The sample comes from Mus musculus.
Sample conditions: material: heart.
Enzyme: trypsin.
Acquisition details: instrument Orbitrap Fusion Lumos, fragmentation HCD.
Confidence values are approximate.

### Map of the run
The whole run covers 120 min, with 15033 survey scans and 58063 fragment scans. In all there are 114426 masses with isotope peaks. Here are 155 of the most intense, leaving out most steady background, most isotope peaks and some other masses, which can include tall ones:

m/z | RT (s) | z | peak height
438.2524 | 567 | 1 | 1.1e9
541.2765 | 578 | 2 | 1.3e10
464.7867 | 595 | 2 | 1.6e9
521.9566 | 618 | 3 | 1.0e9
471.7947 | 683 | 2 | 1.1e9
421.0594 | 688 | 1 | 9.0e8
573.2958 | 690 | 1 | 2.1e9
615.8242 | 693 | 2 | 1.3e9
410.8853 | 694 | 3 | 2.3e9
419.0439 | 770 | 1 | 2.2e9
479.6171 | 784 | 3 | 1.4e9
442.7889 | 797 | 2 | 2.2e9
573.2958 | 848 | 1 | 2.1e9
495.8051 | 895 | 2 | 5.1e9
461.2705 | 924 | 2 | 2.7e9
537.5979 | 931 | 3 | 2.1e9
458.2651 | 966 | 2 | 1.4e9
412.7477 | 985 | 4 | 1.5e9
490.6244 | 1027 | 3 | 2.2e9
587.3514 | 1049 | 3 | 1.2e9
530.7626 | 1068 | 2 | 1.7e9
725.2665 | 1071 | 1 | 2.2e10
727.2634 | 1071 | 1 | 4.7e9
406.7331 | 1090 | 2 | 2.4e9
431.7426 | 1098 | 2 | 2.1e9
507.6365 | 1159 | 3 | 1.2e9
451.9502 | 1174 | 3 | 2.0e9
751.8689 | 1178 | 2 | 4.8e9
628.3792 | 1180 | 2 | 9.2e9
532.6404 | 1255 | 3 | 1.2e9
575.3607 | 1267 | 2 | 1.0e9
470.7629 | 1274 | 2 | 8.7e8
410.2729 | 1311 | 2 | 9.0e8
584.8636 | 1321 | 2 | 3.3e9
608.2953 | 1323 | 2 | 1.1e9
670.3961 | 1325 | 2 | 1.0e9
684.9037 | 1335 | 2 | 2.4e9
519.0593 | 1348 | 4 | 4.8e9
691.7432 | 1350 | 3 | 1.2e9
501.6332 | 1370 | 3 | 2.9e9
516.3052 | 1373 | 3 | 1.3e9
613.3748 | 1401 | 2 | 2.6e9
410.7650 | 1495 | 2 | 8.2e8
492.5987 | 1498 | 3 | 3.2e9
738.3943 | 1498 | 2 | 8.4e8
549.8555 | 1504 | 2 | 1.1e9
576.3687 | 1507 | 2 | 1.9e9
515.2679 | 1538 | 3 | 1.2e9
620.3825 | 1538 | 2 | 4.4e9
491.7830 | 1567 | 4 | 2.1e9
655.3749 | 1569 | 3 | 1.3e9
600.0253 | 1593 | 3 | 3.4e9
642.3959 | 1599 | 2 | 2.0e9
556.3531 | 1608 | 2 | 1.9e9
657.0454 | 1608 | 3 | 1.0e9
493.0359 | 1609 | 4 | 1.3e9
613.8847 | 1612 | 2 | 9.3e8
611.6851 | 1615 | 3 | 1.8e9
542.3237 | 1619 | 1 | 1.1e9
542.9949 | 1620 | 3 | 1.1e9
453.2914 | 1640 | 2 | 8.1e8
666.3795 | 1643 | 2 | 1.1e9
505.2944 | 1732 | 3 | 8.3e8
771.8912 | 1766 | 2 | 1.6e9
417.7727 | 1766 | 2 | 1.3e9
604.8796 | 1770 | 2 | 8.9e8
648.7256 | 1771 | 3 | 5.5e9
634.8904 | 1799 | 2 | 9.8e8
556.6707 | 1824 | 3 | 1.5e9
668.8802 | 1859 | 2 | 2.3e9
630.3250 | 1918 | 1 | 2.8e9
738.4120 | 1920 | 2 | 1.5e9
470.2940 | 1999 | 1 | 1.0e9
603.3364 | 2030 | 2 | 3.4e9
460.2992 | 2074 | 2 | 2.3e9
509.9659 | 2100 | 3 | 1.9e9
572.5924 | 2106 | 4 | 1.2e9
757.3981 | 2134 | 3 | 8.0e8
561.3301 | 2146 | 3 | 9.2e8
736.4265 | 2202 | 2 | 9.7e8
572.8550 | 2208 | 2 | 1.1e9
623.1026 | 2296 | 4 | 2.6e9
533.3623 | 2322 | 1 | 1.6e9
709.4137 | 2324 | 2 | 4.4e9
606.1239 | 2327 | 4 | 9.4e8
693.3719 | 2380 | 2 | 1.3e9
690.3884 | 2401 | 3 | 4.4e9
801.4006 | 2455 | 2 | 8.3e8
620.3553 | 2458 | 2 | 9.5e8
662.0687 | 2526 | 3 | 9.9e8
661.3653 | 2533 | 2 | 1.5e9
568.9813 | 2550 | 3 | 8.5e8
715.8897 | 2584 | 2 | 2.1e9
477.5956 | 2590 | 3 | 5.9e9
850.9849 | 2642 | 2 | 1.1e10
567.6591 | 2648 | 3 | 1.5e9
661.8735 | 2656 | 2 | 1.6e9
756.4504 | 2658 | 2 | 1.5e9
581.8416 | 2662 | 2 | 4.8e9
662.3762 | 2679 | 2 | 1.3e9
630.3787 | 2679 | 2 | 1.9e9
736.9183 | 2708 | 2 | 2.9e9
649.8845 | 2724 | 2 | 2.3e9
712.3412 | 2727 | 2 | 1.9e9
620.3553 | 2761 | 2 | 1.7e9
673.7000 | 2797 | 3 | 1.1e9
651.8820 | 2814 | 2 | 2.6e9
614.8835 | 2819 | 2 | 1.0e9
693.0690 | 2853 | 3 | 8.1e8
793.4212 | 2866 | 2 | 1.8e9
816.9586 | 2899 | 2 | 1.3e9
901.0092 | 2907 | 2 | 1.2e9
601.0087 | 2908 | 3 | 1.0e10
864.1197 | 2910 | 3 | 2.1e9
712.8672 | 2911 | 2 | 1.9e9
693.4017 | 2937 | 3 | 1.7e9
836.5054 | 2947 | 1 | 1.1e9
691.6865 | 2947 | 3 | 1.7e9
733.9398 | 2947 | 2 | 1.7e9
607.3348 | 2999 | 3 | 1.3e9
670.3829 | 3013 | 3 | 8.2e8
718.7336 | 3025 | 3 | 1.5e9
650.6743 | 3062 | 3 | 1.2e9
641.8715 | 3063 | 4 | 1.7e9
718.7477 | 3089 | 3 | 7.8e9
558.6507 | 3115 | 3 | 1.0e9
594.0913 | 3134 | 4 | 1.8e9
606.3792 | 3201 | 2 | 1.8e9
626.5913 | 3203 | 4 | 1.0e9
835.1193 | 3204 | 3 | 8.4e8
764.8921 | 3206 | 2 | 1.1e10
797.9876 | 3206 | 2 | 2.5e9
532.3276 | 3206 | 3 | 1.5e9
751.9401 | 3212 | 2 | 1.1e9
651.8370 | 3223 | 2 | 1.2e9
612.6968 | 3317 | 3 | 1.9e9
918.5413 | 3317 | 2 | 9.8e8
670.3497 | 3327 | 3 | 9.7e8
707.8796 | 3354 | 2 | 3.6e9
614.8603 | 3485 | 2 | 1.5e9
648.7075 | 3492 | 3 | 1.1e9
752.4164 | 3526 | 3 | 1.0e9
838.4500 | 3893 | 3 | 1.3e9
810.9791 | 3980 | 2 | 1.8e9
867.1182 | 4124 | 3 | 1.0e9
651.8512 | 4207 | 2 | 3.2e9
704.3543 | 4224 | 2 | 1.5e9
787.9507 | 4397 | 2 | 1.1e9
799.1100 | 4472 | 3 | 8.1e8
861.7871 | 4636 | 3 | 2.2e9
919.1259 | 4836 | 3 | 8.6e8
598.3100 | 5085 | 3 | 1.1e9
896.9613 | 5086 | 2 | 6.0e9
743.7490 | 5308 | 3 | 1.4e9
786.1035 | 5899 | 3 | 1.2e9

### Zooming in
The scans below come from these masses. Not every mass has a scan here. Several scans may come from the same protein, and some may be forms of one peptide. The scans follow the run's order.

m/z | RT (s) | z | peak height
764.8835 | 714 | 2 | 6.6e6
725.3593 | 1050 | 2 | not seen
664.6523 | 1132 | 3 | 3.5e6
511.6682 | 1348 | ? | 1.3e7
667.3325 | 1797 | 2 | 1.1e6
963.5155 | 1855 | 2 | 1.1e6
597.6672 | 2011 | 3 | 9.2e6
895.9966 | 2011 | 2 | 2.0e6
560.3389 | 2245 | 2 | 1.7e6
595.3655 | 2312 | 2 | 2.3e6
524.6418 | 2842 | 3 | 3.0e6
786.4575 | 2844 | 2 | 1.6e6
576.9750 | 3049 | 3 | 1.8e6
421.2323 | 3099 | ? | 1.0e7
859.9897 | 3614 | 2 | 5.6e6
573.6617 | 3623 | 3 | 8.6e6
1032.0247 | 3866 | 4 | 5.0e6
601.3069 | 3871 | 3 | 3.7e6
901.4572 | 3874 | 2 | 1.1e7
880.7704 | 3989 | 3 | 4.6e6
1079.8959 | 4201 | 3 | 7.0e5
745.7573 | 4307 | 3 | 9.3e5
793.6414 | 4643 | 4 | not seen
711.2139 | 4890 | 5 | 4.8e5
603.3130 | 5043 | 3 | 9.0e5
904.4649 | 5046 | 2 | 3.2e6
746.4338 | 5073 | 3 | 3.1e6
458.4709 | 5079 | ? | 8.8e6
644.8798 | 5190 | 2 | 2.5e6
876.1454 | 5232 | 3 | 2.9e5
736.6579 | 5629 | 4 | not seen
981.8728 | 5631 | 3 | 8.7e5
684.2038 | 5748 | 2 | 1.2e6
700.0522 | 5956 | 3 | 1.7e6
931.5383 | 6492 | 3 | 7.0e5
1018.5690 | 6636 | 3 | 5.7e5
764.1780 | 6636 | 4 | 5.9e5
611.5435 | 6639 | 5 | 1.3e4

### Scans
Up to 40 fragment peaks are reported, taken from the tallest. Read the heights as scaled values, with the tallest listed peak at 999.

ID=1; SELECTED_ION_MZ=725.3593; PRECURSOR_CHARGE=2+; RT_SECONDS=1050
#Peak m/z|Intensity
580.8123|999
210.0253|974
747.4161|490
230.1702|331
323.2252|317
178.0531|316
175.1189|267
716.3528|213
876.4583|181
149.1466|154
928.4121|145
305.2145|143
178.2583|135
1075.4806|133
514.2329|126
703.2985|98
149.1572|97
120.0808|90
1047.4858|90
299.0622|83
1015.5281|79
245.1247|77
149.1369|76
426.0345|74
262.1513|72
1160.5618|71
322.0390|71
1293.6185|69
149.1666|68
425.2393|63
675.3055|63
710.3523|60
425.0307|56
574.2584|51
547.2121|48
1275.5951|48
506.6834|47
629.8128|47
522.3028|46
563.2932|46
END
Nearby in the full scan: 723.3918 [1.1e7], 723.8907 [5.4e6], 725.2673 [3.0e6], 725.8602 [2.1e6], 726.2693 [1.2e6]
Candidate: SSDGAREPQFISR
Certainty: 99%
Labelled peaks: 175.1189 [y_1], 262.1513 [y_2], 522.3028 [y_4], 747.4161 [y_6], 876.4583 [y_7], 580.8123 [y_10++], 574.2584 [b_6], 703.2985 [b_7], 928.4121 [b_9], 1075.4806 [b_10], 1275.5951 [b_12], 245.1247 [y_2-NH3], 1015.5281 [y_8-NH3], 629.8128 [y_11-NH3++], 675.3055 [a_7], 1047.4858 [a_10], 716.3528 [precursor-H2O++], 120.0808 [imm F]

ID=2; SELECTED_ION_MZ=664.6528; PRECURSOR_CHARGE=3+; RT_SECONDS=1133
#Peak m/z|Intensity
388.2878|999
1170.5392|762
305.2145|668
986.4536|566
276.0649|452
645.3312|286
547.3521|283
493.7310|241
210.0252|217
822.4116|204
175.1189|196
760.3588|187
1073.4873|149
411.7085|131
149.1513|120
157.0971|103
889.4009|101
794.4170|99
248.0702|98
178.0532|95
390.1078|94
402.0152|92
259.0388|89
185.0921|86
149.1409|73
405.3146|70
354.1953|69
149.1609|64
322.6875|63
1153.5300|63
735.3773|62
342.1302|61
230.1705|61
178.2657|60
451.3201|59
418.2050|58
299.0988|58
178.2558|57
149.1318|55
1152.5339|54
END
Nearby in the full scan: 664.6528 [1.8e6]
Candidate: DC[+57.0215]NK[+304.2071]PSPEDNIQDR
Certainty: 99%
Labelled peaks: 175.1189 [y_1], 418.2050 [y_3], 645.3312 [y_5], 760.3588 [y_6], 889.4009 [y_7], 986.4536 [y_8], 493.7310 [y_8++], 1073.4873 [y_9], 1170.5392 [y_10], 276.0649 [b_2], 390.1078 [b_3], 822.4116 [b_4], 411.7085 [b_4++], 1152.5339 [y_10-H2O], 248.0702 [a_2], 794.4170 [a_4], 157.0971 [int(PS-CO)], 185.0921 [int(PS)], 342.1302 [int(PED)], 547.3521 [int(NK[+304.2071])], 305.2145 [intact tag], 1153.5300 [y_10-H2O isotope]

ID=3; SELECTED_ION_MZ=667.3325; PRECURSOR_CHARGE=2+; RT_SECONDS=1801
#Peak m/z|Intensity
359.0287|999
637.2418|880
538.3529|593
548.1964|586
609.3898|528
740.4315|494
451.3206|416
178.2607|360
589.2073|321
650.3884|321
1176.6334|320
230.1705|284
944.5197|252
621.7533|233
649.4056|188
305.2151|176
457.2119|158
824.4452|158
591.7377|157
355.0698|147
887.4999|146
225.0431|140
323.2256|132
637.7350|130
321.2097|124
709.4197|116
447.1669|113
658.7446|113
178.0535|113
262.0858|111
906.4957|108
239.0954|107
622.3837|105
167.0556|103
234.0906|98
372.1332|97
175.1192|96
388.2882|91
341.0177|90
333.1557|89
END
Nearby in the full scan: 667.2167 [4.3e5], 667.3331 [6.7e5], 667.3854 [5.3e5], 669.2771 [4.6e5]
Candidate: C[+57.0215]TQGFMASK[+304.2071]
Certainty: 99%
Labelled peaks: 451.3206 [y_1], 538.3529 [y_2], 609.3898 [y_3], 740.4315 [y_4], 887.4999 [y_5], 944.5197 [y_6], 262.0858 [b_2], 447.1669 [b_4], 372.1332 [b_3-H2O], 234.0906 [a_2], 333.1557 [int(QGF)], 305.2151 [intact tag]

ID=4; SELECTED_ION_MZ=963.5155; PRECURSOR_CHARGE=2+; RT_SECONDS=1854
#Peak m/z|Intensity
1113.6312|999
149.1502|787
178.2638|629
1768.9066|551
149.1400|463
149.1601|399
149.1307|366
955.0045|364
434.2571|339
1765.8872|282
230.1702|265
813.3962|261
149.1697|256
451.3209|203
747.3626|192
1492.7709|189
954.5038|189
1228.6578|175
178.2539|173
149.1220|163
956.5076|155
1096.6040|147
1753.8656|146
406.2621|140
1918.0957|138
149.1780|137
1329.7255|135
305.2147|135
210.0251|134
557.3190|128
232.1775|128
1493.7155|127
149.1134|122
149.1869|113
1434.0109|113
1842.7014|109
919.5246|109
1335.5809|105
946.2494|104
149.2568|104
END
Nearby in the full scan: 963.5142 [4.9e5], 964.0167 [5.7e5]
Candidate: [+304.2071]-EYTDGSFTNRK[+304.2071]
Certainty: 99%
Labelled peaks: 451.3209 [y_1], 1113.6312 [y_7], 557.3190 [y_7++], 1228.6578 [y_8], 1329.7255 [y_9], 1492.7709 [y_10], 434.2571 [b_1], 813.3962 [b_4], 1096.6040 [y_7-NH3], 406.2621 [a_1], 954.5038 [precursor-H2O++], 955.0045 [precursor-NH3++], 305.2147 [intact tag]

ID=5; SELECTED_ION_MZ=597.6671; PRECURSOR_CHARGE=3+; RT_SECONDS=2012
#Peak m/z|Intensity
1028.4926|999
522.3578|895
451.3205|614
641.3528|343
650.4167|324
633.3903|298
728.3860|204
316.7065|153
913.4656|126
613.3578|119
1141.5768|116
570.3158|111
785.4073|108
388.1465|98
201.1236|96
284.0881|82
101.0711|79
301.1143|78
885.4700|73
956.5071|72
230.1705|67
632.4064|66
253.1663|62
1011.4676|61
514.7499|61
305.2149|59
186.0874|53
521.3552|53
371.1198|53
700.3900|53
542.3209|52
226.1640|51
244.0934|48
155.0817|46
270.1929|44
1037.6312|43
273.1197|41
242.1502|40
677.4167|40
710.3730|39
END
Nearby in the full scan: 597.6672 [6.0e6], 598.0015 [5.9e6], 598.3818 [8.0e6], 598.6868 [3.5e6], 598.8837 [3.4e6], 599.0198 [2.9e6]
Candidate: LRNWASGQDLQAK[+304.2071]
Certainty: 99%
Labelled peaks: 451.3205 [y_1], 226.1640 [y_1++], 522.3578 [y_2], 650.4167 [y_3], 270.1929 [b_2], 570.3158 [b_4], 641.3528 [b_5], 728.3860 [b_6], 785.4073 [b_7], 913.4656 [b_8], 1028.4926 [b_9], 514.7499 [b_9++], 1141.5768 [b_10], 632.4064 [y_3-H2O], 633.3903 [y_3-NH3], 253.1663 [b_2-NH3], 710.3730 [b_6-H2O], 1011.4676 [b_9-NH3], 542.3209 [a_4], 613.3578 [a_5], 700.3900 [a_6], 885.4700 [a_8], 186.0874 [int(GQ)], 242.1502 [int(LQ)], 244.0934 [int(QD)], 273.1197 [int(SGQ)], 301.1143 [int(GQD)], 388.1465 [int(SGQD)], 101.0711 [imm Q], 305.2149 [intact tag]

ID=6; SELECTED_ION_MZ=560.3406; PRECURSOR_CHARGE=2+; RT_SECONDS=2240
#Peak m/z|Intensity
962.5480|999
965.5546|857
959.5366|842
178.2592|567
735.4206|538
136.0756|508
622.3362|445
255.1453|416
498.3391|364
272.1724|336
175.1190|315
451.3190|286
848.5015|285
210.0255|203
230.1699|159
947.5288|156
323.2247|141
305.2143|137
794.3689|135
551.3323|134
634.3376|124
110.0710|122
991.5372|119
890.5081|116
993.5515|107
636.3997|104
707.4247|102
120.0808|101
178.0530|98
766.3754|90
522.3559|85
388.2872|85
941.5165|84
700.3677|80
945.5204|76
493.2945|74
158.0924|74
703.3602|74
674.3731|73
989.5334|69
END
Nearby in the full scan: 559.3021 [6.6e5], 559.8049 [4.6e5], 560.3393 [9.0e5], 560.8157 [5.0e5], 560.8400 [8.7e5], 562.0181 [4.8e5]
Candidate: [+304.2071]-STELIPR
Certainty: 99%
Labelled peaks: 175.1190 [y_1], 272.1724 [y_2], 498.3391 [y_4], 493.2945 [b_2], 622.3362 [b_3], 735.4206 [b_4], 848.5015 [b_5], 158.0924 [y_1-NH3], 255.1453 [y_2-NH3], 707.4247 [a_4], 551.3323 [precursor-H2O++], 305.2143 [intact tag]

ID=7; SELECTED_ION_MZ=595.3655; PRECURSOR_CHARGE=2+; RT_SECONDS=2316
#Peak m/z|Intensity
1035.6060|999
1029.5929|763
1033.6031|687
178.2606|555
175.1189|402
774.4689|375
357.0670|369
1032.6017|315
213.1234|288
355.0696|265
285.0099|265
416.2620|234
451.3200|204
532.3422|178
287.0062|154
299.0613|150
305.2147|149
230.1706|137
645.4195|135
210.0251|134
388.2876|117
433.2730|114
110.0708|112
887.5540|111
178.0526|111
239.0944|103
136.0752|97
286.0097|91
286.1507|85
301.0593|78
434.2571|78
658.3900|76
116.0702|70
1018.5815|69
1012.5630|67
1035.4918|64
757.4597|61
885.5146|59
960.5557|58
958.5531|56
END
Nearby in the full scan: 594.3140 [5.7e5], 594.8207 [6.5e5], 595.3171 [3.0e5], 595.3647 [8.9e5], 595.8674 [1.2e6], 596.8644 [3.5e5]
Candidate: [+304.2071]-QVLEIQR
Certainty: 50%
Could also be: [+304.2071]-QVLELQR (prob. 50%)
I/L variants: identical fragment masses.
Labelled peaks under the best match: 175.1189 [y_1], 416.2620 [y_3], 658.3900 [y_5], 757.4597 [y_6], 433.2730 [b_1], 532.3422 [b_2], 774.4689 [b_4], 887.5540 [b_5], 286.1507 [y_2-NH3], 305.2147 [intact tag]

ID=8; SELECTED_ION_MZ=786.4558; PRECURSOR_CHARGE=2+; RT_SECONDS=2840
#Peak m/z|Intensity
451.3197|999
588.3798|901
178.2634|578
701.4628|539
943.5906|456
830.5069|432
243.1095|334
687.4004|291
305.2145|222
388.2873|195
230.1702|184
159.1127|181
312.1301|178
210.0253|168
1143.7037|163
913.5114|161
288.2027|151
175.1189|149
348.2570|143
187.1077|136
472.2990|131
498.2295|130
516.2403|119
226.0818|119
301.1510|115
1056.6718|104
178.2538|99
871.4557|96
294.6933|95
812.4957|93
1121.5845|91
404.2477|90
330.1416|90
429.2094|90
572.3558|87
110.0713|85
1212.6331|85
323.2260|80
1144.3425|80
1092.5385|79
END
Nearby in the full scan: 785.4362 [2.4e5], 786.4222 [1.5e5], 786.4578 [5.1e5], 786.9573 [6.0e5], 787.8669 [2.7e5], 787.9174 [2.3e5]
Candidate: SVNQSLLELHK[+304.2071]
Certainty: 99%
Labelled peaks: 451.3197 [y_1], 588.3798 [y_2], 701.4628 [y_3], 830.5069 [y_4], 943.5906 [y_5], 472.2990 [y_5++], 1056.6718 [y_6], 1143.7037 [y_7], 572.3558 [y_7++], 187.1077 [b_2], 301.1510 [b_3], 429.2094 [b_4], 516.2403 [b_5], 871.4557 [b_8], 1121.5845 [b_10], 812.4957 [y_4-H2O], 498.2295 [b_5-H2O], 159.1127 [a_2], 243.1095 [int(NQ)], 312.1301 [int(NQS-H2O)], 330.1416 [int(NQS)], 110.0713 [imm H], 305.2145 [intact tag]

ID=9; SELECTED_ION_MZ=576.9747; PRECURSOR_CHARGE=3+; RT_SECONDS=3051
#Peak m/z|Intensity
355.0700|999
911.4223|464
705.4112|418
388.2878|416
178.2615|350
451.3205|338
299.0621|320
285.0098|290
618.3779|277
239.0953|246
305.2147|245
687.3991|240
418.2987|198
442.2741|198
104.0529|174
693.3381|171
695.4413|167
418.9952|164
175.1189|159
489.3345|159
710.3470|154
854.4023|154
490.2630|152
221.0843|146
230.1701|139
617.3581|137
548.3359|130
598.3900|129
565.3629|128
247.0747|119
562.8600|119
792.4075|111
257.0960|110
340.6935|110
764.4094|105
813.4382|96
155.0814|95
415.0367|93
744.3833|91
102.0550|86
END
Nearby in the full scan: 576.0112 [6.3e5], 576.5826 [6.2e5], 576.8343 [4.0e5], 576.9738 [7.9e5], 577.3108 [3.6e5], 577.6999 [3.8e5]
Candidate: [+304.2071]-IAESLGGSGYSVER
Certainty: 99%
Labelled peaks: 175.1189 [y_1], 490.2630 [y_4], 710.3470 [y_6], 854.4023 [y_8], 911.4223 [y_9], 418.2987 [b_1], 489.3345 [b_2], 618.3779 [b_3], 705.4112 [b_4], 687.3991 [b_4-H2O], 102.0550 [imm E], 305.2147 [intact tag]

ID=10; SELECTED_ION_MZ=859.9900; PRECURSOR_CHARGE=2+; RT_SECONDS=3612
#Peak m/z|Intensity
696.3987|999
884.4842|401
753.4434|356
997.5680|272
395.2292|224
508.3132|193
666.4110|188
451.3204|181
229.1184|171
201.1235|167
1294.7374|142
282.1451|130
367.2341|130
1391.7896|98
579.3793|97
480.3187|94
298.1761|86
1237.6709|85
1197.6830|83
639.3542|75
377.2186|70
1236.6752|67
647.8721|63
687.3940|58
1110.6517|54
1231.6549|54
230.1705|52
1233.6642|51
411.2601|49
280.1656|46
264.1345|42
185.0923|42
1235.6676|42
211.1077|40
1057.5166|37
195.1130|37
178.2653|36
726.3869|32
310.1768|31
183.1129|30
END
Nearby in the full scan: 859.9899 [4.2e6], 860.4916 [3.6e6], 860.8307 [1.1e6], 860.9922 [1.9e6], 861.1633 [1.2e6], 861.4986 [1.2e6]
Candidate: EVVPPSIIMSSQK[+304.2071]
Certainty: 99%
Labelled peaks: 451.3204 [y_1], 579.3793 [y_2], 666.4110 [y_3], 753.4434 [y_4], 884.4842 [y_5], 997.5680 [y_6], 1110.6517 [y_7], 1197.6830 [y_8], 1294.7374 [y_9], 647.8721 [y_9++], 1391.7896 [y_10], 696.3987 [y_10++], 229.1184 [b_2], 639.3542 [y_9-NH3++], 687.3940 [y_10-H2O++], 211.1077 [b_2-H2O], 310.1768 [b_3-H2O], 201.1235 [a_2], 185.0923 [int(PS)], 195.1130 [int(PP)], 264.1345 [int(PPS-H2O)], 280.1656 [int(PSI-H2O)], 282.1451 [int(PPS)], 298.1761 [int(PSI)], 395.2292 [int(PPSI)], 411.2601 [int(PSII)], 508.3132 [int(PPSII)]

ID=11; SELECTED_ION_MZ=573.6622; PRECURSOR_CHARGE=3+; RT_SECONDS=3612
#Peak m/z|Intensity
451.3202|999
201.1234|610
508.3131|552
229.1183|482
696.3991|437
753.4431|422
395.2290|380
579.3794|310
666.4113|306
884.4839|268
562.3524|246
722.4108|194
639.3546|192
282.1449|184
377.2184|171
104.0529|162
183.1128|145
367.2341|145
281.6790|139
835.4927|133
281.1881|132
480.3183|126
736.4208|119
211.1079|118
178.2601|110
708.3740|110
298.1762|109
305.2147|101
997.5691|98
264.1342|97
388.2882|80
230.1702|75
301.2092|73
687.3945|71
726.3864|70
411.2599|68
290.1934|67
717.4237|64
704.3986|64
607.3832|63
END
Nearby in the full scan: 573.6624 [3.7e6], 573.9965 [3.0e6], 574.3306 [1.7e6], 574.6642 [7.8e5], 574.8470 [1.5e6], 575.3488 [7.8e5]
The same neutral mass as scan 10, at another charge and at about the same time. The peaks in common include that scan's b_2, y_1, y_2, y_3, y_4, y_5, y_6 and y_10++.
Candidate: EVVPPSIIMSSQK[+304.2071]
Certainty: 99%
Labelled peaks: 451.3202 [y_1], 579.3794 [y_2], 290.1934 [y_2++], 666.4113 [y_3], 753.4431 [y_4], 884.4839 [y_5], 997.5691 [y_6], 696.3991 [y_10++], 229.1183 [b_2], 722.4108 [b_7], 835.4927 [b_8], 562.3524 [y_2-NH3], 281.6790 [y_2-NH3++], 736.4208 [y_4-NH3], 639.3546 [y_9-NH3++], 687.3945 [y_10-H2O++], 211.1079 [b_2-H2O], 704.3986 [b_7-H2O], 201.1234 [a_2], 264.1342 [int(PPS-H2O)], 282.1449 [int(PPS)], 298.1762 [int(PSI)], 395.2290 [int(PPSI)], 411.2599 [int(PSII)], 508.3131 [int(PPSII)], 104.0529 [imm M], 305.2147 [intact tag]

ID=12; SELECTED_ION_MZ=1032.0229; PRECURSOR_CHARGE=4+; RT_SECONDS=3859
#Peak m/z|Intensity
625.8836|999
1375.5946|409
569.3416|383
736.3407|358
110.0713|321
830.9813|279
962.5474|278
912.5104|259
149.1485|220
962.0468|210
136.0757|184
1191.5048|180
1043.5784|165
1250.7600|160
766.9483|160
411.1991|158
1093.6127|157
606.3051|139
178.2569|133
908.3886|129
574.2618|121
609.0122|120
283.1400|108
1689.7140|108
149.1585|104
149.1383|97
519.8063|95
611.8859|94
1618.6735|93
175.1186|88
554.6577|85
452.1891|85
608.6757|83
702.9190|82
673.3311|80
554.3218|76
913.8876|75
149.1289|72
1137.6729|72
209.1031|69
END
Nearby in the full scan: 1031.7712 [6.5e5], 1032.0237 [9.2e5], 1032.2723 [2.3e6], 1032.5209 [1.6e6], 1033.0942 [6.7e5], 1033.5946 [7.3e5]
Candidate: [+304.2071]-ADDK[+304.2071]VLPGQQYVYVLHANEPSPGEGDSNC[+57.0215]VTR picked at isotope +1
Certainty: 99%
Labelled peaks: 175.1186 [y_1], 736.3407 [y_6], 908.3886 [y_8], 1191.5048 [y_11], 1375.5946 [y_13], 1618.6735 [y_15], 1689.7140 [y_16], 913.8876 [y_17++], 606.3051 [b_3], 519.8063 [b_4++], 1137.6729 [b_5], 569.3416 [b_5++], 1250.7600 [b_6], 625.8836 [b_6++], 702.9190 [b_8++], 766.9483 [b_9++], 830.9813 [b_10++], 912.5104 [b_11++], 962.0468 [b_12++], 1043.5784 [b_13++], 209.1031 [int(HA)], 283.1400 [int(PGQ)], 411.1991 [int(PGQQ)], 452.1891 [int(HANE)], 574.2618 [int(PGQQY)], 673.3311 [int(PGQQYV)], 110.0713 [imm H], 136.0757 [imm Y], 962.5474 [b_12++ isotope]

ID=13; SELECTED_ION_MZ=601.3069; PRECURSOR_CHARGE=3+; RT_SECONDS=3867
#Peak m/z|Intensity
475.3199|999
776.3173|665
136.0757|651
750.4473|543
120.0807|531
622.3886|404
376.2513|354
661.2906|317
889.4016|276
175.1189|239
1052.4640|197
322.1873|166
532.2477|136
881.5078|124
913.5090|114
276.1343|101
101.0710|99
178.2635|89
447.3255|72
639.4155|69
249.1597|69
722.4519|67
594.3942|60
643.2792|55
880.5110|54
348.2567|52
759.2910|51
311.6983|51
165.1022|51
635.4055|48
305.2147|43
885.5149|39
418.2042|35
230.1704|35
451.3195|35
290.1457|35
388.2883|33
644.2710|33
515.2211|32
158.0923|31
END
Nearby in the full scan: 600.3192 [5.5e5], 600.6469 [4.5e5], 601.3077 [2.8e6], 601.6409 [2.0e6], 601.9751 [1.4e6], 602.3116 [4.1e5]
Candidate: [+304.2071]-AVFQYIDENQDR
Certainty: 99%
Labelled peaks: 175.1189 [y_1], 290.1457 [y_2], 418.2042 [y_3], 532.2477 [y_4], 661.2906 [y_5], 776.3173 [y_6], 889.4016 [y_7], 1052.4640 [y_8], 376.2513 [b_1], 475.3199 [b_2], 622.3886 [b_3], 750.4473 [b_4], 913.5090 [b_5], 158.0923 [y_1-NH3], 515.2211 [y_4-NH3], 643.2792 [y_5-H2O], 759.2910 [y_6-NH3], 348.2567 [a_1], 447.3255 [a_2], 594.3942 [a_3], 722.4519 [a_4], 885.5149 [a_5], 276.1343 [int(FQ)], 101.0710 [imm Q], 120.0807 [imm F], 136.0757 [imm Y], 305.2147 [intact tag]

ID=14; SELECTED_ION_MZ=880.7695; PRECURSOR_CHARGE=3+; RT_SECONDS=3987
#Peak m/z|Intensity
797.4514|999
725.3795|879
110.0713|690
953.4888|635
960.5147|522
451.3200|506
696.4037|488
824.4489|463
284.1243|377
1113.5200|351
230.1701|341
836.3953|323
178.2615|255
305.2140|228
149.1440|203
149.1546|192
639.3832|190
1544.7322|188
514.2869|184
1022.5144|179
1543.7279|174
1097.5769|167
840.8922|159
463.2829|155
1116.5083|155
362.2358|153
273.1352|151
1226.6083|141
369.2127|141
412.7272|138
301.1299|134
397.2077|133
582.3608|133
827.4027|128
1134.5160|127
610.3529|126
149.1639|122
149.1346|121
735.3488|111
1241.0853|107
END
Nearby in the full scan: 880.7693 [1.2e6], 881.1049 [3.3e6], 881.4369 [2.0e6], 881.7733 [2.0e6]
Candidate: [+304.2071]-GTFDVEC[+57.0215]LTTDHYTGGMK[+304.2071]
Certainty: 99%
Labelled peaks: 451.3200 [y_1], 582.3608 [y_2], 639.3832 [y_3], 696.4037 [y_4], 797.4514 [y_5], 960.5147 [y_6], 1097.5769 [y_7], 362.2358 [b_1], 463.2829 [b_2], 610.3529 [b_3], 725.3795 [b_4], 824.4489 [b_5], 953.4888 [b_6], 1113.5200 [b_7], 1226.6083 [b_8], 1543.7279 [b_11], 840.8922 [b_12++], 273.1352 [int(HY-CO)], 301.1299 [int(HY)], 110.0713 [imm H], 305.2140 [intact tag], 1544.7322 [b_11 isotope]

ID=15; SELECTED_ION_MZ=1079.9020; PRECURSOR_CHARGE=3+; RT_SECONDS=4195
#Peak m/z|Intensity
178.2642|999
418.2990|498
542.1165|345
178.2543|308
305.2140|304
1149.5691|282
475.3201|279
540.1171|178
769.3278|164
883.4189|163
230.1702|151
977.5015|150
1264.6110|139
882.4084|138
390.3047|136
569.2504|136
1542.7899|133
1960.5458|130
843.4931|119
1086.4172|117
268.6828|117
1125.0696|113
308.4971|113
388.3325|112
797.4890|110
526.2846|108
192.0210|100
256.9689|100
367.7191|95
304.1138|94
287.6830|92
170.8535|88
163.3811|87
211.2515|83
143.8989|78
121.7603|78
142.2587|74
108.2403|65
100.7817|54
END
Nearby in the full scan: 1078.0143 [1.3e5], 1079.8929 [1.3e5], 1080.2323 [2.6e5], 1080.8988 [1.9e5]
Candidate: [+304.2071]-LGPPSSPSAADK[+304.2071]EENPAVLAESC[+57.0215]FR
Certainty: 90%
Labelled peaks: 569.2504 [y_4], 769.3278 [y_6], 882.4084 [y_7], 1149.5691 [y_10], 977.5015 [y_14++], 418.2990 [b_1], 475.3201 [b_2], 843.4931 [b_6], 390.3047 [a_1], 305.2140 [intact tag]

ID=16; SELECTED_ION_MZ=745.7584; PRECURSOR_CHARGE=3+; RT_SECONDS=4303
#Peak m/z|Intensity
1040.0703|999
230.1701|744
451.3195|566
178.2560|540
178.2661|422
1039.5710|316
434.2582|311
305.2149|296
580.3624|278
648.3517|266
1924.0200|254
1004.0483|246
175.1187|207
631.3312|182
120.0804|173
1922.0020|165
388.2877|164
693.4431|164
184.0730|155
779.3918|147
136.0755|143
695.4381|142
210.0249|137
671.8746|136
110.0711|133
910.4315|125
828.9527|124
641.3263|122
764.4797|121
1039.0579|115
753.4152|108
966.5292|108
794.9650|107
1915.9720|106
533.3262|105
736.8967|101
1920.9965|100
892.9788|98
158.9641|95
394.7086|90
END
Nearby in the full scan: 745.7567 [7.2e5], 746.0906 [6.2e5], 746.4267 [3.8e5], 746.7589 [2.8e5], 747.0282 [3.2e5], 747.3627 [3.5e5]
Candidate: [+304.2071]-EVDMMK[+304.2071]EALEK[+304.2071]
Certainty: 99%
Labelled peaks: 451.3195 [y_1], 580.3624 [y_2], 693.4431 [y_3], 764.4797 [y_4], 434.2582 [b_1], 533.3262 [b_2], 648.3517 [b_3], 779.3918 [b_4], 910.4315 [b_5], 671.8746 [b_6++], 892.9788 [b_10++], 305.2149 [intact tag]

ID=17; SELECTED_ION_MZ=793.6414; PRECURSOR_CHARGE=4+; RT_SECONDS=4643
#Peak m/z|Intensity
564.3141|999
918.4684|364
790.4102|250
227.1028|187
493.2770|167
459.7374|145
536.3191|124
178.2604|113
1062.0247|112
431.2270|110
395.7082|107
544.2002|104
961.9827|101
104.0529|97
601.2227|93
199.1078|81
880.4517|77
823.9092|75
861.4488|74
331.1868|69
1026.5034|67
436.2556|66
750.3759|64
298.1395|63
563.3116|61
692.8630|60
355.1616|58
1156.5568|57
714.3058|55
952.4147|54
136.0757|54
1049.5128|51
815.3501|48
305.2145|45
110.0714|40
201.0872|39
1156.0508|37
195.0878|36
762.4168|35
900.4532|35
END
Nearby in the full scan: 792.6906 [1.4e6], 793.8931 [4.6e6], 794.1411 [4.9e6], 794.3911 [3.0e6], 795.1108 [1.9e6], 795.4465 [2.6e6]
Candidate: [+304.2071]-MGAPEAGMAEYLFDK[+304.2071]HTLGHGDES
Certainty: 99%
Labelled peaks: 544.2002 [y_5], 601.2227 [y_6], 714.3058 [y_7], 815.3501 [y_8], 952.4147 [y_9], 692.8630 [y_10++], 750.3759 [y_11++], 823.9092 [y_12++], 880.4517 [y_13++], 961.9827 [y_14++], 1026.5034 [y_15++], 1062.0247 [y_16++], 1156.0508 [y_18++], 436.2556 [b_1], 493.2770 [b_2], 564.3141 [b_3], 790.4102 [b_5], 861.4488 [b_6], 918.4684 [b_7], 1049.5128 [b_8], 900.4532 [b_7-H2O], 536.3191 [a_3], 762.4168 [a_5], 195.0878 [int(GH)], 199.1078 [int(PE-CO)], 201.0872 [int(EA)], 227.1028 [int(PE)], 298.1395 [int(APE)], 355.1616 [int(GAPE)], 104.0529 [imm M], 110.0714 [imm H], 136.0757 [imm Y], 305.2145 [intact tag], 1156.5568 [y_18++ isotope]

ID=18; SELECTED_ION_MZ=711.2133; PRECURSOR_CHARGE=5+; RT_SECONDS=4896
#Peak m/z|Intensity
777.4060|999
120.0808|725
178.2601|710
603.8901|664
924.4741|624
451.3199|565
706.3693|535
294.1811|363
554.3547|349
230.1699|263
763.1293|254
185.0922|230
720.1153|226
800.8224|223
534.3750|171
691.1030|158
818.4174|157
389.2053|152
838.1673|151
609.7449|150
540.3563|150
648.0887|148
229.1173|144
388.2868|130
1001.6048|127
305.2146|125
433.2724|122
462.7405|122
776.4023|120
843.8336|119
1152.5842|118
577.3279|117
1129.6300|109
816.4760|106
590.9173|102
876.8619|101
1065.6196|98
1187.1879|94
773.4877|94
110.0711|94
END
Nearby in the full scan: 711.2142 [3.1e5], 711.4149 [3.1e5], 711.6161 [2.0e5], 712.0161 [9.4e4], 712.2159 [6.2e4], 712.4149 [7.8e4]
Candidate: [+304.2071]-QSGEAFVELESEDDVK[+304.2071]LALK[+304.2071]K[+304.2071]
Certainty: 99%
Labelled peaks: 451.3199 [y_1], 534.3750 [y_4++], 590.9173 [y_5++], 609.7449 [y_8+++], 648.0887 [y_9+++], 691.1030 [y_10+++], 720.1153 [y_11+++], 763.1293 [y_12+++], 800.8224 [y_13+++], 843.8336 [y_14+++], 876.8619 [y_15+++], 433.2724 [b_1], 577.3279 [b_3], 706.3693 [b_4], 777.4060 [b_5], 924.4741 [b_6], 1152.5842 [b_8], 229.1173 [int(VE)], 120.0808 [imm F], 305.2146 [intact tag]

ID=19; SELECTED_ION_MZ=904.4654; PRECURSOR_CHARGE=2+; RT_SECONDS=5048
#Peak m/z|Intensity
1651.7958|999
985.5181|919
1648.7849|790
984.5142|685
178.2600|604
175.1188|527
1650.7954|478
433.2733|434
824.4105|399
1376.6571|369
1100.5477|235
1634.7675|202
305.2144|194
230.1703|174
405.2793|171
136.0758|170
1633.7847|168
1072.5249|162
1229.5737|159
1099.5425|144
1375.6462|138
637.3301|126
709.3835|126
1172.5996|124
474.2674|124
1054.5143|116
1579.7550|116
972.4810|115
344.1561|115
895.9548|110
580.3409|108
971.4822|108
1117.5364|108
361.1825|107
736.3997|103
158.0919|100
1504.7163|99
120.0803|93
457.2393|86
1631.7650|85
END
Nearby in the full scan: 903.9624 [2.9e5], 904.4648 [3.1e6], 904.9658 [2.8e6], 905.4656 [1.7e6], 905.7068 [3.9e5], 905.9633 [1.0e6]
Candidate: [+304.2071]-QFEDFTVYLGER
Certainty: 99%
Labelled peaks: 175.1188 [y_1], 361.1825 [y_3], 474.2674 [y_4], 637.3301 [y_5], 736.3997 [y_6], 984.5142 [y_8], 1099.5425 [y_9], 1375.6462 [y_11], 433.2733 [b_1], 580.3409 [b_2], 709.3835 [b_3], 824.4105 [b_4], 971.4822 [b_5], 1072.5249 [b_6], 158.0919 [y_1-NH3], 344.1561 [y_3-NH3], 457.2393 [y_4-NH3], 1054.5143 [b_6-H2O], 405.2793 [a_1], 895.9548 [precursor-NH3++], 120.0803 [imm F], 136.0758 [imm Y], 305.2144 [intact tag], 972.4810 [b_5 isotope]

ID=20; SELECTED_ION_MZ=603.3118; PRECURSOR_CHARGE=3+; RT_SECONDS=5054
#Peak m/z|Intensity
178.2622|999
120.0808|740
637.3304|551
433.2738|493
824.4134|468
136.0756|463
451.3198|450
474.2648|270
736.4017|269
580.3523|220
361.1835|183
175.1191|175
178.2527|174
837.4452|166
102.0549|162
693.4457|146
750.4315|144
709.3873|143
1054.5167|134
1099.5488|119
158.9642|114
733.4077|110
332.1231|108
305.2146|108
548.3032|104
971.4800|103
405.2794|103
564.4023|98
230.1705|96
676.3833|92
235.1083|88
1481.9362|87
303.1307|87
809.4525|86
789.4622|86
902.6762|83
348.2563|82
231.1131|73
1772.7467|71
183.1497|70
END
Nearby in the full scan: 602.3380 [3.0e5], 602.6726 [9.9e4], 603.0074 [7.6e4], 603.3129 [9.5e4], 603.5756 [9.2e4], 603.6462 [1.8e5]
Same neutral mass as scan 19, in a different charge state and at about the same time. The peaks in common include that scan's b_4, b_5, y_1, y_3, y_4, y_5, y_6 and y_9.
Candidate: [+304.2071]-QFEDFTVYLGER
Certainty: 99%
Labelled peaks: 175.1191 [y_1], 361.1835 [y_3], 474.2648 [y_4], 637.3304 [y_5], 736.4017 [y_6], 837.4452 [y_7], 1099.5488 [y_9], 433.2738 [b_1], 709.3873 [b_3], 824.4134 [b_4], 971.4800 [b_5], 1054.5167 [b_6-H2O], 405.2794 [a_1], 102.0549 [imm E], 120.0808 [imm F], 136.0756 [imm Y], 305.2146 [intact tag]

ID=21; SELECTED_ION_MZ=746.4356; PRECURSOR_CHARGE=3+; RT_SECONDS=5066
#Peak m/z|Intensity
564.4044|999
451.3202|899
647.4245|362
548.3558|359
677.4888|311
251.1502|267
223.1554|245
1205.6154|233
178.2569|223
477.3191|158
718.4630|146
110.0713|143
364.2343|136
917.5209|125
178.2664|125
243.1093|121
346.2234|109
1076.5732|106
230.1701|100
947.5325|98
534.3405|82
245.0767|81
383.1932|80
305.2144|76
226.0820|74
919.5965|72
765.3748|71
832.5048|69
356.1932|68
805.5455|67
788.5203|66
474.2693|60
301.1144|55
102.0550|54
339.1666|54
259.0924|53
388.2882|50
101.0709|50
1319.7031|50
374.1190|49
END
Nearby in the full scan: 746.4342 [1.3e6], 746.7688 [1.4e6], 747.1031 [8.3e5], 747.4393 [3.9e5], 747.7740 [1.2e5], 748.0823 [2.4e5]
Candidate: HILLAVANDEELNQLLK[+304.2071]
Certainty: 99%
Labelled peaks: 451.3202 [y_1], 564.4044 [y_2], 677.4888 [y_3], 805.5455 [y_4], 919.5965 [y_5], 251.1502 [b_2], 364.2343 [b_3], 477.3191 [b_4], 548.3558 [b_5], 647.4245 [b_6], 718.4630 [b_7], 832.5048 [b_8], 947.5325 [b_9], 474.2693 [b_9++], 1076.5732 [b_10], 1205.6154 [b_11], 788.5203 [y_4-NH3], 346.2234 [b_3-H2O], 223.1554 [a_2], 243.1093 [int(NQ)], 245.0767 [int(DE)], 259.0924 [int(EE)], 301.1144 [int(AND)], 356.1932 [int(LNQ)], 374.1190 [int(DEE)], 101.0709 [imm Q], 102.0550 [imm E], 110.0713 [imm H], 305.2144 [intact tag]

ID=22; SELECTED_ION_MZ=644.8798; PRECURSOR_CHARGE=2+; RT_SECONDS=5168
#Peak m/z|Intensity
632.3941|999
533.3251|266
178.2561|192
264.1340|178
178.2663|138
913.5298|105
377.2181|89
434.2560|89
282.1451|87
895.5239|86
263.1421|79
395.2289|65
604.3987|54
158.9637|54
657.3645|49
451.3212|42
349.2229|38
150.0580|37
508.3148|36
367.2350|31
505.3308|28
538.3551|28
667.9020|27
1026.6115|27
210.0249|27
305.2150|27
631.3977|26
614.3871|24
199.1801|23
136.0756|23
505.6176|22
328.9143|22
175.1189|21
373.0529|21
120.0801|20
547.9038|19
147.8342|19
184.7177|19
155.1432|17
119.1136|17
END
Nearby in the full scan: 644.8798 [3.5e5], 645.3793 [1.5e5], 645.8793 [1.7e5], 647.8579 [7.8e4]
Candidate: [+304.2071]-EVVPPSIIM
Certainty: 99%
Labelled peaks: 150.0580 [y_1], 263.1421 [y_2], 657.3645 [y_6], 434.2560 [b_1], 533.3251 [b_2], 632.3941 [b_3], 913.5298 [b_6], 1026.6115 [b_7], 614.3871 [b_3-H2O], 895.5239 [b_6-H2O], 505.3308 [a_2], 604.3987 [a_3], 264.1340 [int(PPS-H2O)], 282.1451 [int(PPS)], 395.2289 [int(PPSI)], 508.3148 [int(PPSII)], 305.2150 [intact tag]

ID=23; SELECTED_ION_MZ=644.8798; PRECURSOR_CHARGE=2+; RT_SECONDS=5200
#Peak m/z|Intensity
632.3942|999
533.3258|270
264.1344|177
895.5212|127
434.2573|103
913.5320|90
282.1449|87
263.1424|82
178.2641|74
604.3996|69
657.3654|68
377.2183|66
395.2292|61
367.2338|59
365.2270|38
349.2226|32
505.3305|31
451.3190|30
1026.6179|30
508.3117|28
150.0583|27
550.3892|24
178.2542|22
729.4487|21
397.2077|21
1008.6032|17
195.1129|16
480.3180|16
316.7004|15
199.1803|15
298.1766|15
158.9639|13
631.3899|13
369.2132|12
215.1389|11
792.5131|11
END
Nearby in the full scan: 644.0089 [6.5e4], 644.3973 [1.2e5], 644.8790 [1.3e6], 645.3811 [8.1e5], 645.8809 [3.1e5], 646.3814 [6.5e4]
Same precursor as scan 22. Recurring here: scan 22's b_1, b_2, b_3, b_6, b_7, y_1, y_2 and y_6.
Candidate: [+304.2071]-EVVPPSIIM
Certainty: 99%
Labelled peaks: 150.0583 [y_1], 263.1424 [y_2], 657.3654 [y_6], 434.2573 [b_1], 533.3258 [b_2], 632.3942 [b_3], 729.4487 [b_4], 913.5320 [b_6], 1026.6179 [b_7], 895.5212 [b_6-H2O], 1008.6032 [b_7-H2O], 505.3305 [a_2], 604.3996 [a_3], 195.1129 [int(PP)], 264.1344 [int(PPS-H2O)], 282.1449 [int(PPS)], 298.1766 [int(PSI)], 395.2292 [int(PPSI)], 508.3117 [int(PPSII)]

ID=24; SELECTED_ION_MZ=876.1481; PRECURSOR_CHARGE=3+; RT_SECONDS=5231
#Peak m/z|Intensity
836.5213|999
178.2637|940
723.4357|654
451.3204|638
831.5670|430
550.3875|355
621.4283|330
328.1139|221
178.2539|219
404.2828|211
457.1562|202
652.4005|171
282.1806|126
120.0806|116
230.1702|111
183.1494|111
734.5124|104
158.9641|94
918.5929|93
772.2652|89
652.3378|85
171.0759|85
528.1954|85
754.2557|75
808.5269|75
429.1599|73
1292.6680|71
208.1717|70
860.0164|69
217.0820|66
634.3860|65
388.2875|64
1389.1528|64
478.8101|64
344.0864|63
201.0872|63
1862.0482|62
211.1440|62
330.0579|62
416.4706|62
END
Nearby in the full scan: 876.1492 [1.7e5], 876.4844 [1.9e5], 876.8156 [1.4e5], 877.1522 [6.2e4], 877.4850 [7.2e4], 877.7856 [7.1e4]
Candidate: [+304.2071]-VTFALPDDEAEDTSPLAVK[+304.2071]
Certainty: 90%
Labelled peaks: 451.3204 [y_1], 550.3875 [y_2], 621.4283 [y_3], 734.5124 [y_4], 831.5670 [y_5], 918.5929 [y_6], 404.2828 [b_1], 652.4005 [b_3], 723.4357 [b_4], 836.5213 [b_5], 1292.6680 [b_9], 634.3860 [b_3-H2O], 808.5269 [a_5], 183.1494 [int(LP-CO)], 201.0872 [int(EA)], 211.1440 [int(LP)], 217.0820 [int(DT)], 282.1806 [int(ALP)], 328.1139 [int(PDD)], 457.1562 [int(PDDE)], 528.1954 [int(PDDEA)], 120.0806 [imm F]

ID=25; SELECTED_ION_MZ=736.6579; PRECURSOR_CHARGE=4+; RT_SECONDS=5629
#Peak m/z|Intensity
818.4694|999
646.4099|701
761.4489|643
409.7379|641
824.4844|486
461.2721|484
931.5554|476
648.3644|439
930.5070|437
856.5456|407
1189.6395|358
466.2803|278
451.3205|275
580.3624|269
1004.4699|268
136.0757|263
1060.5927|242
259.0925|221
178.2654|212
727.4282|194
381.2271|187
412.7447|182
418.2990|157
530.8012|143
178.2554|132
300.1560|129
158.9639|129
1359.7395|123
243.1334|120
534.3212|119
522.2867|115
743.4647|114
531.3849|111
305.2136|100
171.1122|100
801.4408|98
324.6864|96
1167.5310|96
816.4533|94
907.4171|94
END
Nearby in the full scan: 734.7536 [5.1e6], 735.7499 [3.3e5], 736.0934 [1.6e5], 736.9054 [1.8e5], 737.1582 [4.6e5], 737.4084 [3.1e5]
Candidate: [+304.2071]-IIDPLPPIDHSEIDYPPFEK[+304.2071]
Certainty: 99%
Labelled peaks: 451.3205 [y_1], 580.3624 [y_2], 727.4282 [y_3], 824.4844 [y_4], 412.7447 [y_4++], 461.2721 [y_5++], 418.2990 [b_1], 531.3849 [b_2], 646.4099 [b_3], 743.4647 [b_4], 856.5456 [b_5], 816.4533 [b_12++], 930.5070 [b_14++], 136.0757 [imm Y], 305.2136 [intact tag]

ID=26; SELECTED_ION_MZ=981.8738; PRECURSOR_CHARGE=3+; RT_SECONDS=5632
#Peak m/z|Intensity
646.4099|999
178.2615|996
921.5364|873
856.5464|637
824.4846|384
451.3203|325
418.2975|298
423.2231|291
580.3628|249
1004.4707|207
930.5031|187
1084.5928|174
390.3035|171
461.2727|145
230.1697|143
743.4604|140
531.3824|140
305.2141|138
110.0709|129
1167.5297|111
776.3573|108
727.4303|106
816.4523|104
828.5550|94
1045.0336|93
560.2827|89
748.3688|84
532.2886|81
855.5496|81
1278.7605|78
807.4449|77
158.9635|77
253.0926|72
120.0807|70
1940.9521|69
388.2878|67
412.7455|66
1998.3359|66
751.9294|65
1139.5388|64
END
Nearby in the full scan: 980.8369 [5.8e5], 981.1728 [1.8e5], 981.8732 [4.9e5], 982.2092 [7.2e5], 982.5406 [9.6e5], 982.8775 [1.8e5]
Same neutral mass as scan 25, at another charge and at about the same time. Recurring here: scan 25's b_12++, b_14++, y_1, y_2, y_3, y_4, y_4++ and y_5++.
Candidate: [+304.2071]-IIDPLPPIDHSEIDYPPFEK[+304.2071]
Certainty: 99%
Labelled peaks: 451.3203 [y_1], 580.3628 [y_2], 727.4303 [y_3], 824.4846 [y_4], 412.7455 [y_4++], 921.5364 [y_5], 461.2727 [y_5++], 1084.5928 [y_6], 418.2975 [b_1], 531.3824 [b_2], 646.4099 [b_3], 743.4604 [b_4], 856.5464 [b_5], 1278.7605 [b_9], 751.9294 [b_11++], 816.4523 [b_12++], 930.5031 [b_14++], 390.3035 [a_1], 828.5550 [a_5], 253.0926 [int(DH)], 423.2231 [int(DPLP)], 560.2827 [int(PPIDH)], 110.0709 [imm H], 120.0807 [imm F], 305.2141 [intact tag]

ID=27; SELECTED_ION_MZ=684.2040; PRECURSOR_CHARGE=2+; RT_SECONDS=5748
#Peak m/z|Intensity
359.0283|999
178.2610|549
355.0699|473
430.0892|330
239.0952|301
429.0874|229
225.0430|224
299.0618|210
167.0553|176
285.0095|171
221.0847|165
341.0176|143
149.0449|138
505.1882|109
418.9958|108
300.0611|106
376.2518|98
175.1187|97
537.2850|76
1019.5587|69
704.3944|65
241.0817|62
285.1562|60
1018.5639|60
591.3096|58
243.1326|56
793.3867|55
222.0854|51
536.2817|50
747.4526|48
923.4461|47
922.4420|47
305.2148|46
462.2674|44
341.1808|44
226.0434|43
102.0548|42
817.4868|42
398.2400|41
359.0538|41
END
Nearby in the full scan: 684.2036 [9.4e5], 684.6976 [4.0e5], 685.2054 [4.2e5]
Candidate: none found

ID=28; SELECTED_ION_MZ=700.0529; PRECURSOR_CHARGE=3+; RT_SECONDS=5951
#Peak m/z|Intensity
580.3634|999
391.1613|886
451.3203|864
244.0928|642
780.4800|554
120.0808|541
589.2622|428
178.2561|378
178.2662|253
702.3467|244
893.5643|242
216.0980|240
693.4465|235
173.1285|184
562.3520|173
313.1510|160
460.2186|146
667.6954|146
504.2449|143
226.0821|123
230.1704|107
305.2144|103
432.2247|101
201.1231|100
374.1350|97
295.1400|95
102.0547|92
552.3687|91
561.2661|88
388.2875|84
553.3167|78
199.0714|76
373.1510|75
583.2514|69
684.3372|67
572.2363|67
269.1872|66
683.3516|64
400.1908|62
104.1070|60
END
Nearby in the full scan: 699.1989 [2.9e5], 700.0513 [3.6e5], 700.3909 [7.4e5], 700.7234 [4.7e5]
Candidate: NEFIPTNFEILSLEK[+304.2071]
Certainty: 99%
Labelled peaks: 451.3203 [y_1], 580.3634 [y_2], 693.4465 [y_3], 780.4800 [y_4], 893.5643 [y_5], 244.0928 [b_2], 391.1613 [b_3], 504.2449 [b_4], 702.3467 [b_6], 562.3520 [y_2-H2O], 226.0821 [b_2-H2O], 373.1510 [b_3-H2O], 374.1350 [b_3-NH3], 684.3372 [b_6-H2O], 216.0980 [a_2], 173.1285 [int(LS-CO)], 201.1231 [int(LS)], 295.1400 [int(PTN-H2O)], 313.1510 [int(PTN)], 460.2186 [int(PTNF)], 589.2622 [int(PTNFE)], 102.0547 [imm E], 120.0808 [imm F], 305.2144 [intact tag]

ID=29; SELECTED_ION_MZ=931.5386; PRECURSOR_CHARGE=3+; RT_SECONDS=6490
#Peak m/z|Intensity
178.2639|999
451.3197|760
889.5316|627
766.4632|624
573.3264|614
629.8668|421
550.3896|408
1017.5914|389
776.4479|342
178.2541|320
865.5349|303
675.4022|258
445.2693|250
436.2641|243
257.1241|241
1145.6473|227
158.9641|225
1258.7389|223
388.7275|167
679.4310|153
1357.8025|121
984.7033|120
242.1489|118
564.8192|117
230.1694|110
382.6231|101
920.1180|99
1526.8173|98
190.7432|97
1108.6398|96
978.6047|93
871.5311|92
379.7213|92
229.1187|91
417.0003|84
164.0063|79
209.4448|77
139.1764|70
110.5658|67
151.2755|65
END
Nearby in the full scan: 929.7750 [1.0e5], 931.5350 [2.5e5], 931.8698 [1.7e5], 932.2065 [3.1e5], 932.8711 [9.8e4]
Candidate: [+304.2071]-QIETLQQLVEVDGGIVSEVK[+304.2071]
Certainty: 99%
Labelled peaks: 451.3197 [y_1], 550.3896 [y_2], 679.4310 [y_3], 766.4632 [y_4], 865.5349 [y_5], 675.4022 [b_3], 776.4479 [b_4], 889.5316 [b_5], 1017.5914 [b_6], 1145.6473 [b_7], 1258.7389 [b_8], 1357.8025 [b_9], 229.1187 [int(VE)], 242.1489 [int(LQ)], 257.1241 [int(QQ)]

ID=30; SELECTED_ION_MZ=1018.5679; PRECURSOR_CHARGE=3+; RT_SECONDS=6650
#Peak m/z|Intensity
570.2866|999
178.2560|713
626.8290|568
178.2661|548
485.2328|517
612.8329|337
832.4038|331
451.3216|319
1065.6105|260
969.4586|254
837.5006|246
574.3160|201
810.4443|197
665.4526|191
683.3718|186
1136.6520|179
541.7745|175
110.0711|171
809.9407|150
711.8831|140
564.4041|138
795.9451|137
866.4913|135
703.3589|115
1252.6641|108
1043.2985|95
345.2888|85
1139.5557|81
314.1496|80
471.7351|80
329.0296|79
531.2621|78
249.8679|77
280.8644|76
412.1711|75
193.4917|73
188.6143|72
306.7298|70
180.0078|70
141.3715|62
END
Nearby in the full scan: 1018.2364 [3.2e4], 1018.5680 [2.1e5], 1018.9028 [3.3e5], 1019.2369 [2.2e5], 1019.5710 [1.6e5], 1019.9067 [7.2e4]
Candidate: [+304.2071]-GPDEEHLGILGPVIWAEVGDTIK[+304.2071]
Certainty: 99%
Labelled peaks: 451.3216 [y_1], 564.4041 [y_2], 665.4526 [y_3], 837.5006 [y_5], 1065.6105 [y_7], 1136.6520 [y_8], 574.3160 [b_3], 703.3589 [b_4], 832.4038 [b_5], 969.4586 [b_6], 485.2328 [b_6++], 541.7745 [b_7++], 1139.5557 [b_8], 570.2866 [b_8++], 1252.6641 [b_9], 626.8290 [b_9++], 683.3718 [b_10++], 711.8831 [b_11++], 809.9407 [b_13++], 866.4913 [b_14++], 110.0711 [imm H], 810.4443 [b_13++ isotope]

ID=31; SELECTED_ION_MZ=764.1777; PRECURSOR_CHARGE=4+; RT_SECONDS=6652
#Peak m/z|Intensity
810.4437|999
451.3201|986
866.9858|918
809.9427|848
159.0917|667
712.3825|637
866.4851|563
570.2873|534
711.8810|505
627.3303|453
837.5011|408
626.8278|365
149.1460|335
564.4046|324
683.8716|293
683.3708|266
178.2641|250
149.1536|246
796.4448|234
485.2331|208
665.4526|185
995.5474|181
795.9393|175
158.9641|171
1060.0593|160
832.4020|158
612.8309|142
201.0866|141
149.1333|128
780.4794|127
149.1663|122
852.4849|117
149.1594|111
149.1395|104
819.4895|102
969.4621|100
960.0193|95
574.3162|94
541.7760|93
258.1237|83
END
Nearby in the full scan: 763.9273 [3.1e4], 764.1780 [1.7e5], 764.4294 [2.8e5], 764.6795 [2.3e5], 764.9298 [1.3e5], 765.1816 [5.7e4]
Same neutral mass as scan 30, at another charge and at about the same time. Shared peaks include scan 30's b_10++, b_11++, b_13++, b_14++, y_1, y_2, y_3 and y_5.
Candidate: [+304.2071]-GPDEEHLGILGPVIWAEVGDTIK[+304.2071]
Certainty: 99%
Labelled peaks: 451.3201 [y_1], 564.4046 [y_2], 665.4526 [y_3], 780.4794 [y_4], 837.5011 [y_5], 574.3162 [b_3], 832.4020 [b_5], 969.4621 [b_6], 485.2331 [b_6++], 541.7760 [b_7++], 570.2873 [b_8++], 626.8278 [b_9++], 683.3708 [b_10++], 711.8810 [b_11++], 809.9427 [b_13++], 866.4851 [b_14++], 819.4895 [y_5-H2O], 201.0866 [int(AE)], 258.1237 [int(WA)], 159.0917 [imm W], 627.3303 [b_9++ isotope], 683.8716 [b_10++ isotope], 712.3825 [b_11++ isotope], 810.4437 [b_13++ isotope], 866.9858 [b_14++ isotope]

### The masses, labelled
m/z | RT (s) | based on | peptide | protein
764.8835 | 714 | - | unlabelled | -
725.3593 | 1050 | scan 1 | SSDGAREPQFISR | Vtn
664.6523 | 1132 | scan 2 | DC[+57.0215]NK[+304.2071]PSPEDNIQDR | Cp
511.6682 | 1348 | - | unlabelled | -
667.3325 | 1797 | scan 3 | C[+57.0215]TQGFMASK[+304.2071] | Vtn
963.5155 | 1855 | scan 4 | [+304.2071]-EYTDGSFTNRK[+304.2071] | Cp
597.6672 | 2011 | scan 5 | LRNWASGQDLQAK[+304.2071] | Ndufa7
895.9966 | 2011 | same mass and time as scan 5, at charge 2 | LRNWASGQDLQAK[+304.2071] | Ndufa7
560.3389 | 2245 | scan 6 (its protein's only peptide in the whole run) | [+304.2071]-STELIPR | Oga (or a close relative) (rests on one peptide)
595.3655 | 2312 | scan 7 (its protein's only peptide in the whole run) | [+304.2071]-QVLEIQR (I or L uncertain) | Lmf1 (or a close relative) (rests on one peptide)
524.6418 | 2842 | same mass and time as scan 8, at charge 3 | SVNQSLLELHK[+304.2071] | Fth1
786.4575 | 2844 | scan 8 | SVNQSLLELHK[+304.2071] | Fth1
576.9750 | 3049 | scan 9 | [+304.2071]-IAESLGGSGYSVER | Efr3a
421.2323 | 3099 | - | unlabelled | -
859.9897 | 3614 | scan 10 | EVVPPSIIMSSQK[+304.2071] | Ndufa7
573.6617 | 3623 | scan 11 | EVVPPSIIMSSQK[+304.2071] | Ndufa7
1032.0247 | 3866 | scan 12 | [+304.2071]-ADDK[+304.2071]VLPGQQYVYVLHANEPSPGEGDSNC[+57.0215]VTR picked at isotope +1 | Cp
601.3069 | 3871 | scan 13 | [+304.2071]-AVFQYIDENQDR | Cndp2
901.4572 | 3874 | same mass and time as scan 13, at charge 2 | [+304.2071]-AVFQYIDENQDR | Cndp2
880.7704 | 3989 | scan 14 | [+304.2071]-GTFDVEC[+57.0215]LTTDHYTGGMK[+304.2071] | Cp
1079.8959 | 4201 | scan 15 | [+304.2071]-LGPPSSPSAADK[+304.2071]EENPAVLAESC[+57.0215]FR | Efr3a
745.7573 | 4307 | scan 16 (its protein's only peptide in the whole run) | [+304.2071]-EVDMMK[+304.2071]EALEK[+304.2071] | Ddah1 (rests on one peptide)
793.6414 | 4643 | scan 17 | [+304.2071]-MGAPEAGMAEYLFDK[+304.2071]HTLGHGDES | Fth1
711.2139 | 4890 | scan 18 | [+304.2071]-QSGEAFVELESEDDVK[+304.2071]LALK[+304.2071]K[+304.2071] | Hnrnpf
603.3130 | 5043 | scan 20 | [+304.2071]-QFEDFTVYLGER | Cp
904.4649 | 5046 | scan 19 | [+304.2071]-QFEDFTVYLGER | Cp
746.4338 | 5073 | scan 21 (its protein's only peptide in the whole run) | HILLAVANDEELNQLLK[+304.2071] | Macroh2a1 (or a close relative) (rests on one peptide)
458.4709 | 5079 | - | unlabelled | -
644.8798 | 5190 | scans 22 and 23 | [+304.2071]-EVVPPSIIM | Ndufa7
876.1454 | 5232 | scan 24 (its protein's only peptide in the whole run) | [+304.2071]-VTFALPDDEAEDTSPLAVK[+304.2071] | Mphosph10 (rests on one peptide)
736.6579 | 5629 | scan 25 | [+304.2071]-IIDPLPPIDHSEIDYPPFEK[+304.2071] | Ddx42
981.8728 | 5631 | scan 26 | [+304.2071]-IIDPLPPIDHSEIDYPPFEK[+304.2071] | Ddx42
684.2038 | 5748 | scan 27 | unlabelled | -
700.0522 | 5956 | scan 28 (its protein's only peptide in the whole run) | NEFIPTNFEILSLEK[+304.2071] | Ide (rests on one peptide)
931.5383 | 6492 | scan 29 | [+304.2071]-QIETLQQLVEVDGGIVSEVK[+304.2071] | Angptl2
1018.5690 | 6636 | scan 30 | [+304.2071]-GPDEEHLGILGPVIWAEVGDTIK[+304.2071] | Cp
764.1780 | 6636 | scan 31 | [+304.2071]-GPDEEHLGILGPVIWAEVGDTIK[+304.2071] | Cp
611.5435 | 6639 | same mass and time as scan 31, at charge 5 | [+304.2071]-GPDEEHLGILGPVIWAEVGDTIK[+304.2071] | Cp

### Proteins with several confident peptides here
- Scans 1 and 3: 2 peptides of Vitronectin (Vtn, P29788). These scans cover residues 28-36 and 324-336 of its 478 residues.
- Scans 2, 4, 12, 14, 19, 20, 30 and 31: 6 peptides of Ceruloplasmin (Cp, Q61147). These scans cover residues 145-176, 355-368, 426-436, 439-461, 688-705 and 716-727 of its 1061 residues.
- Scans 5, 10, 11, 22 and 23: 3 peptides of NADH dehydrogenase [ubiquinone] 1 alpha subcomplex subunit 7 (Ndufa7, Q9Z1P6). These scans cover residues 11-23 and 62-74 of its 113 residues.
- Scans 8 and 17: 2 peptides of Ferritin heavy chain (Fth1, P09528). These scans cover residues 110-120 and 159-182 of its 182 residues.
- Scans 9 and 15: 2 peptides of Protein EFR3 homolog A (Efr3a, Q8BG67). These scans cover residues 215-239 and 663-676 of its 819 residues.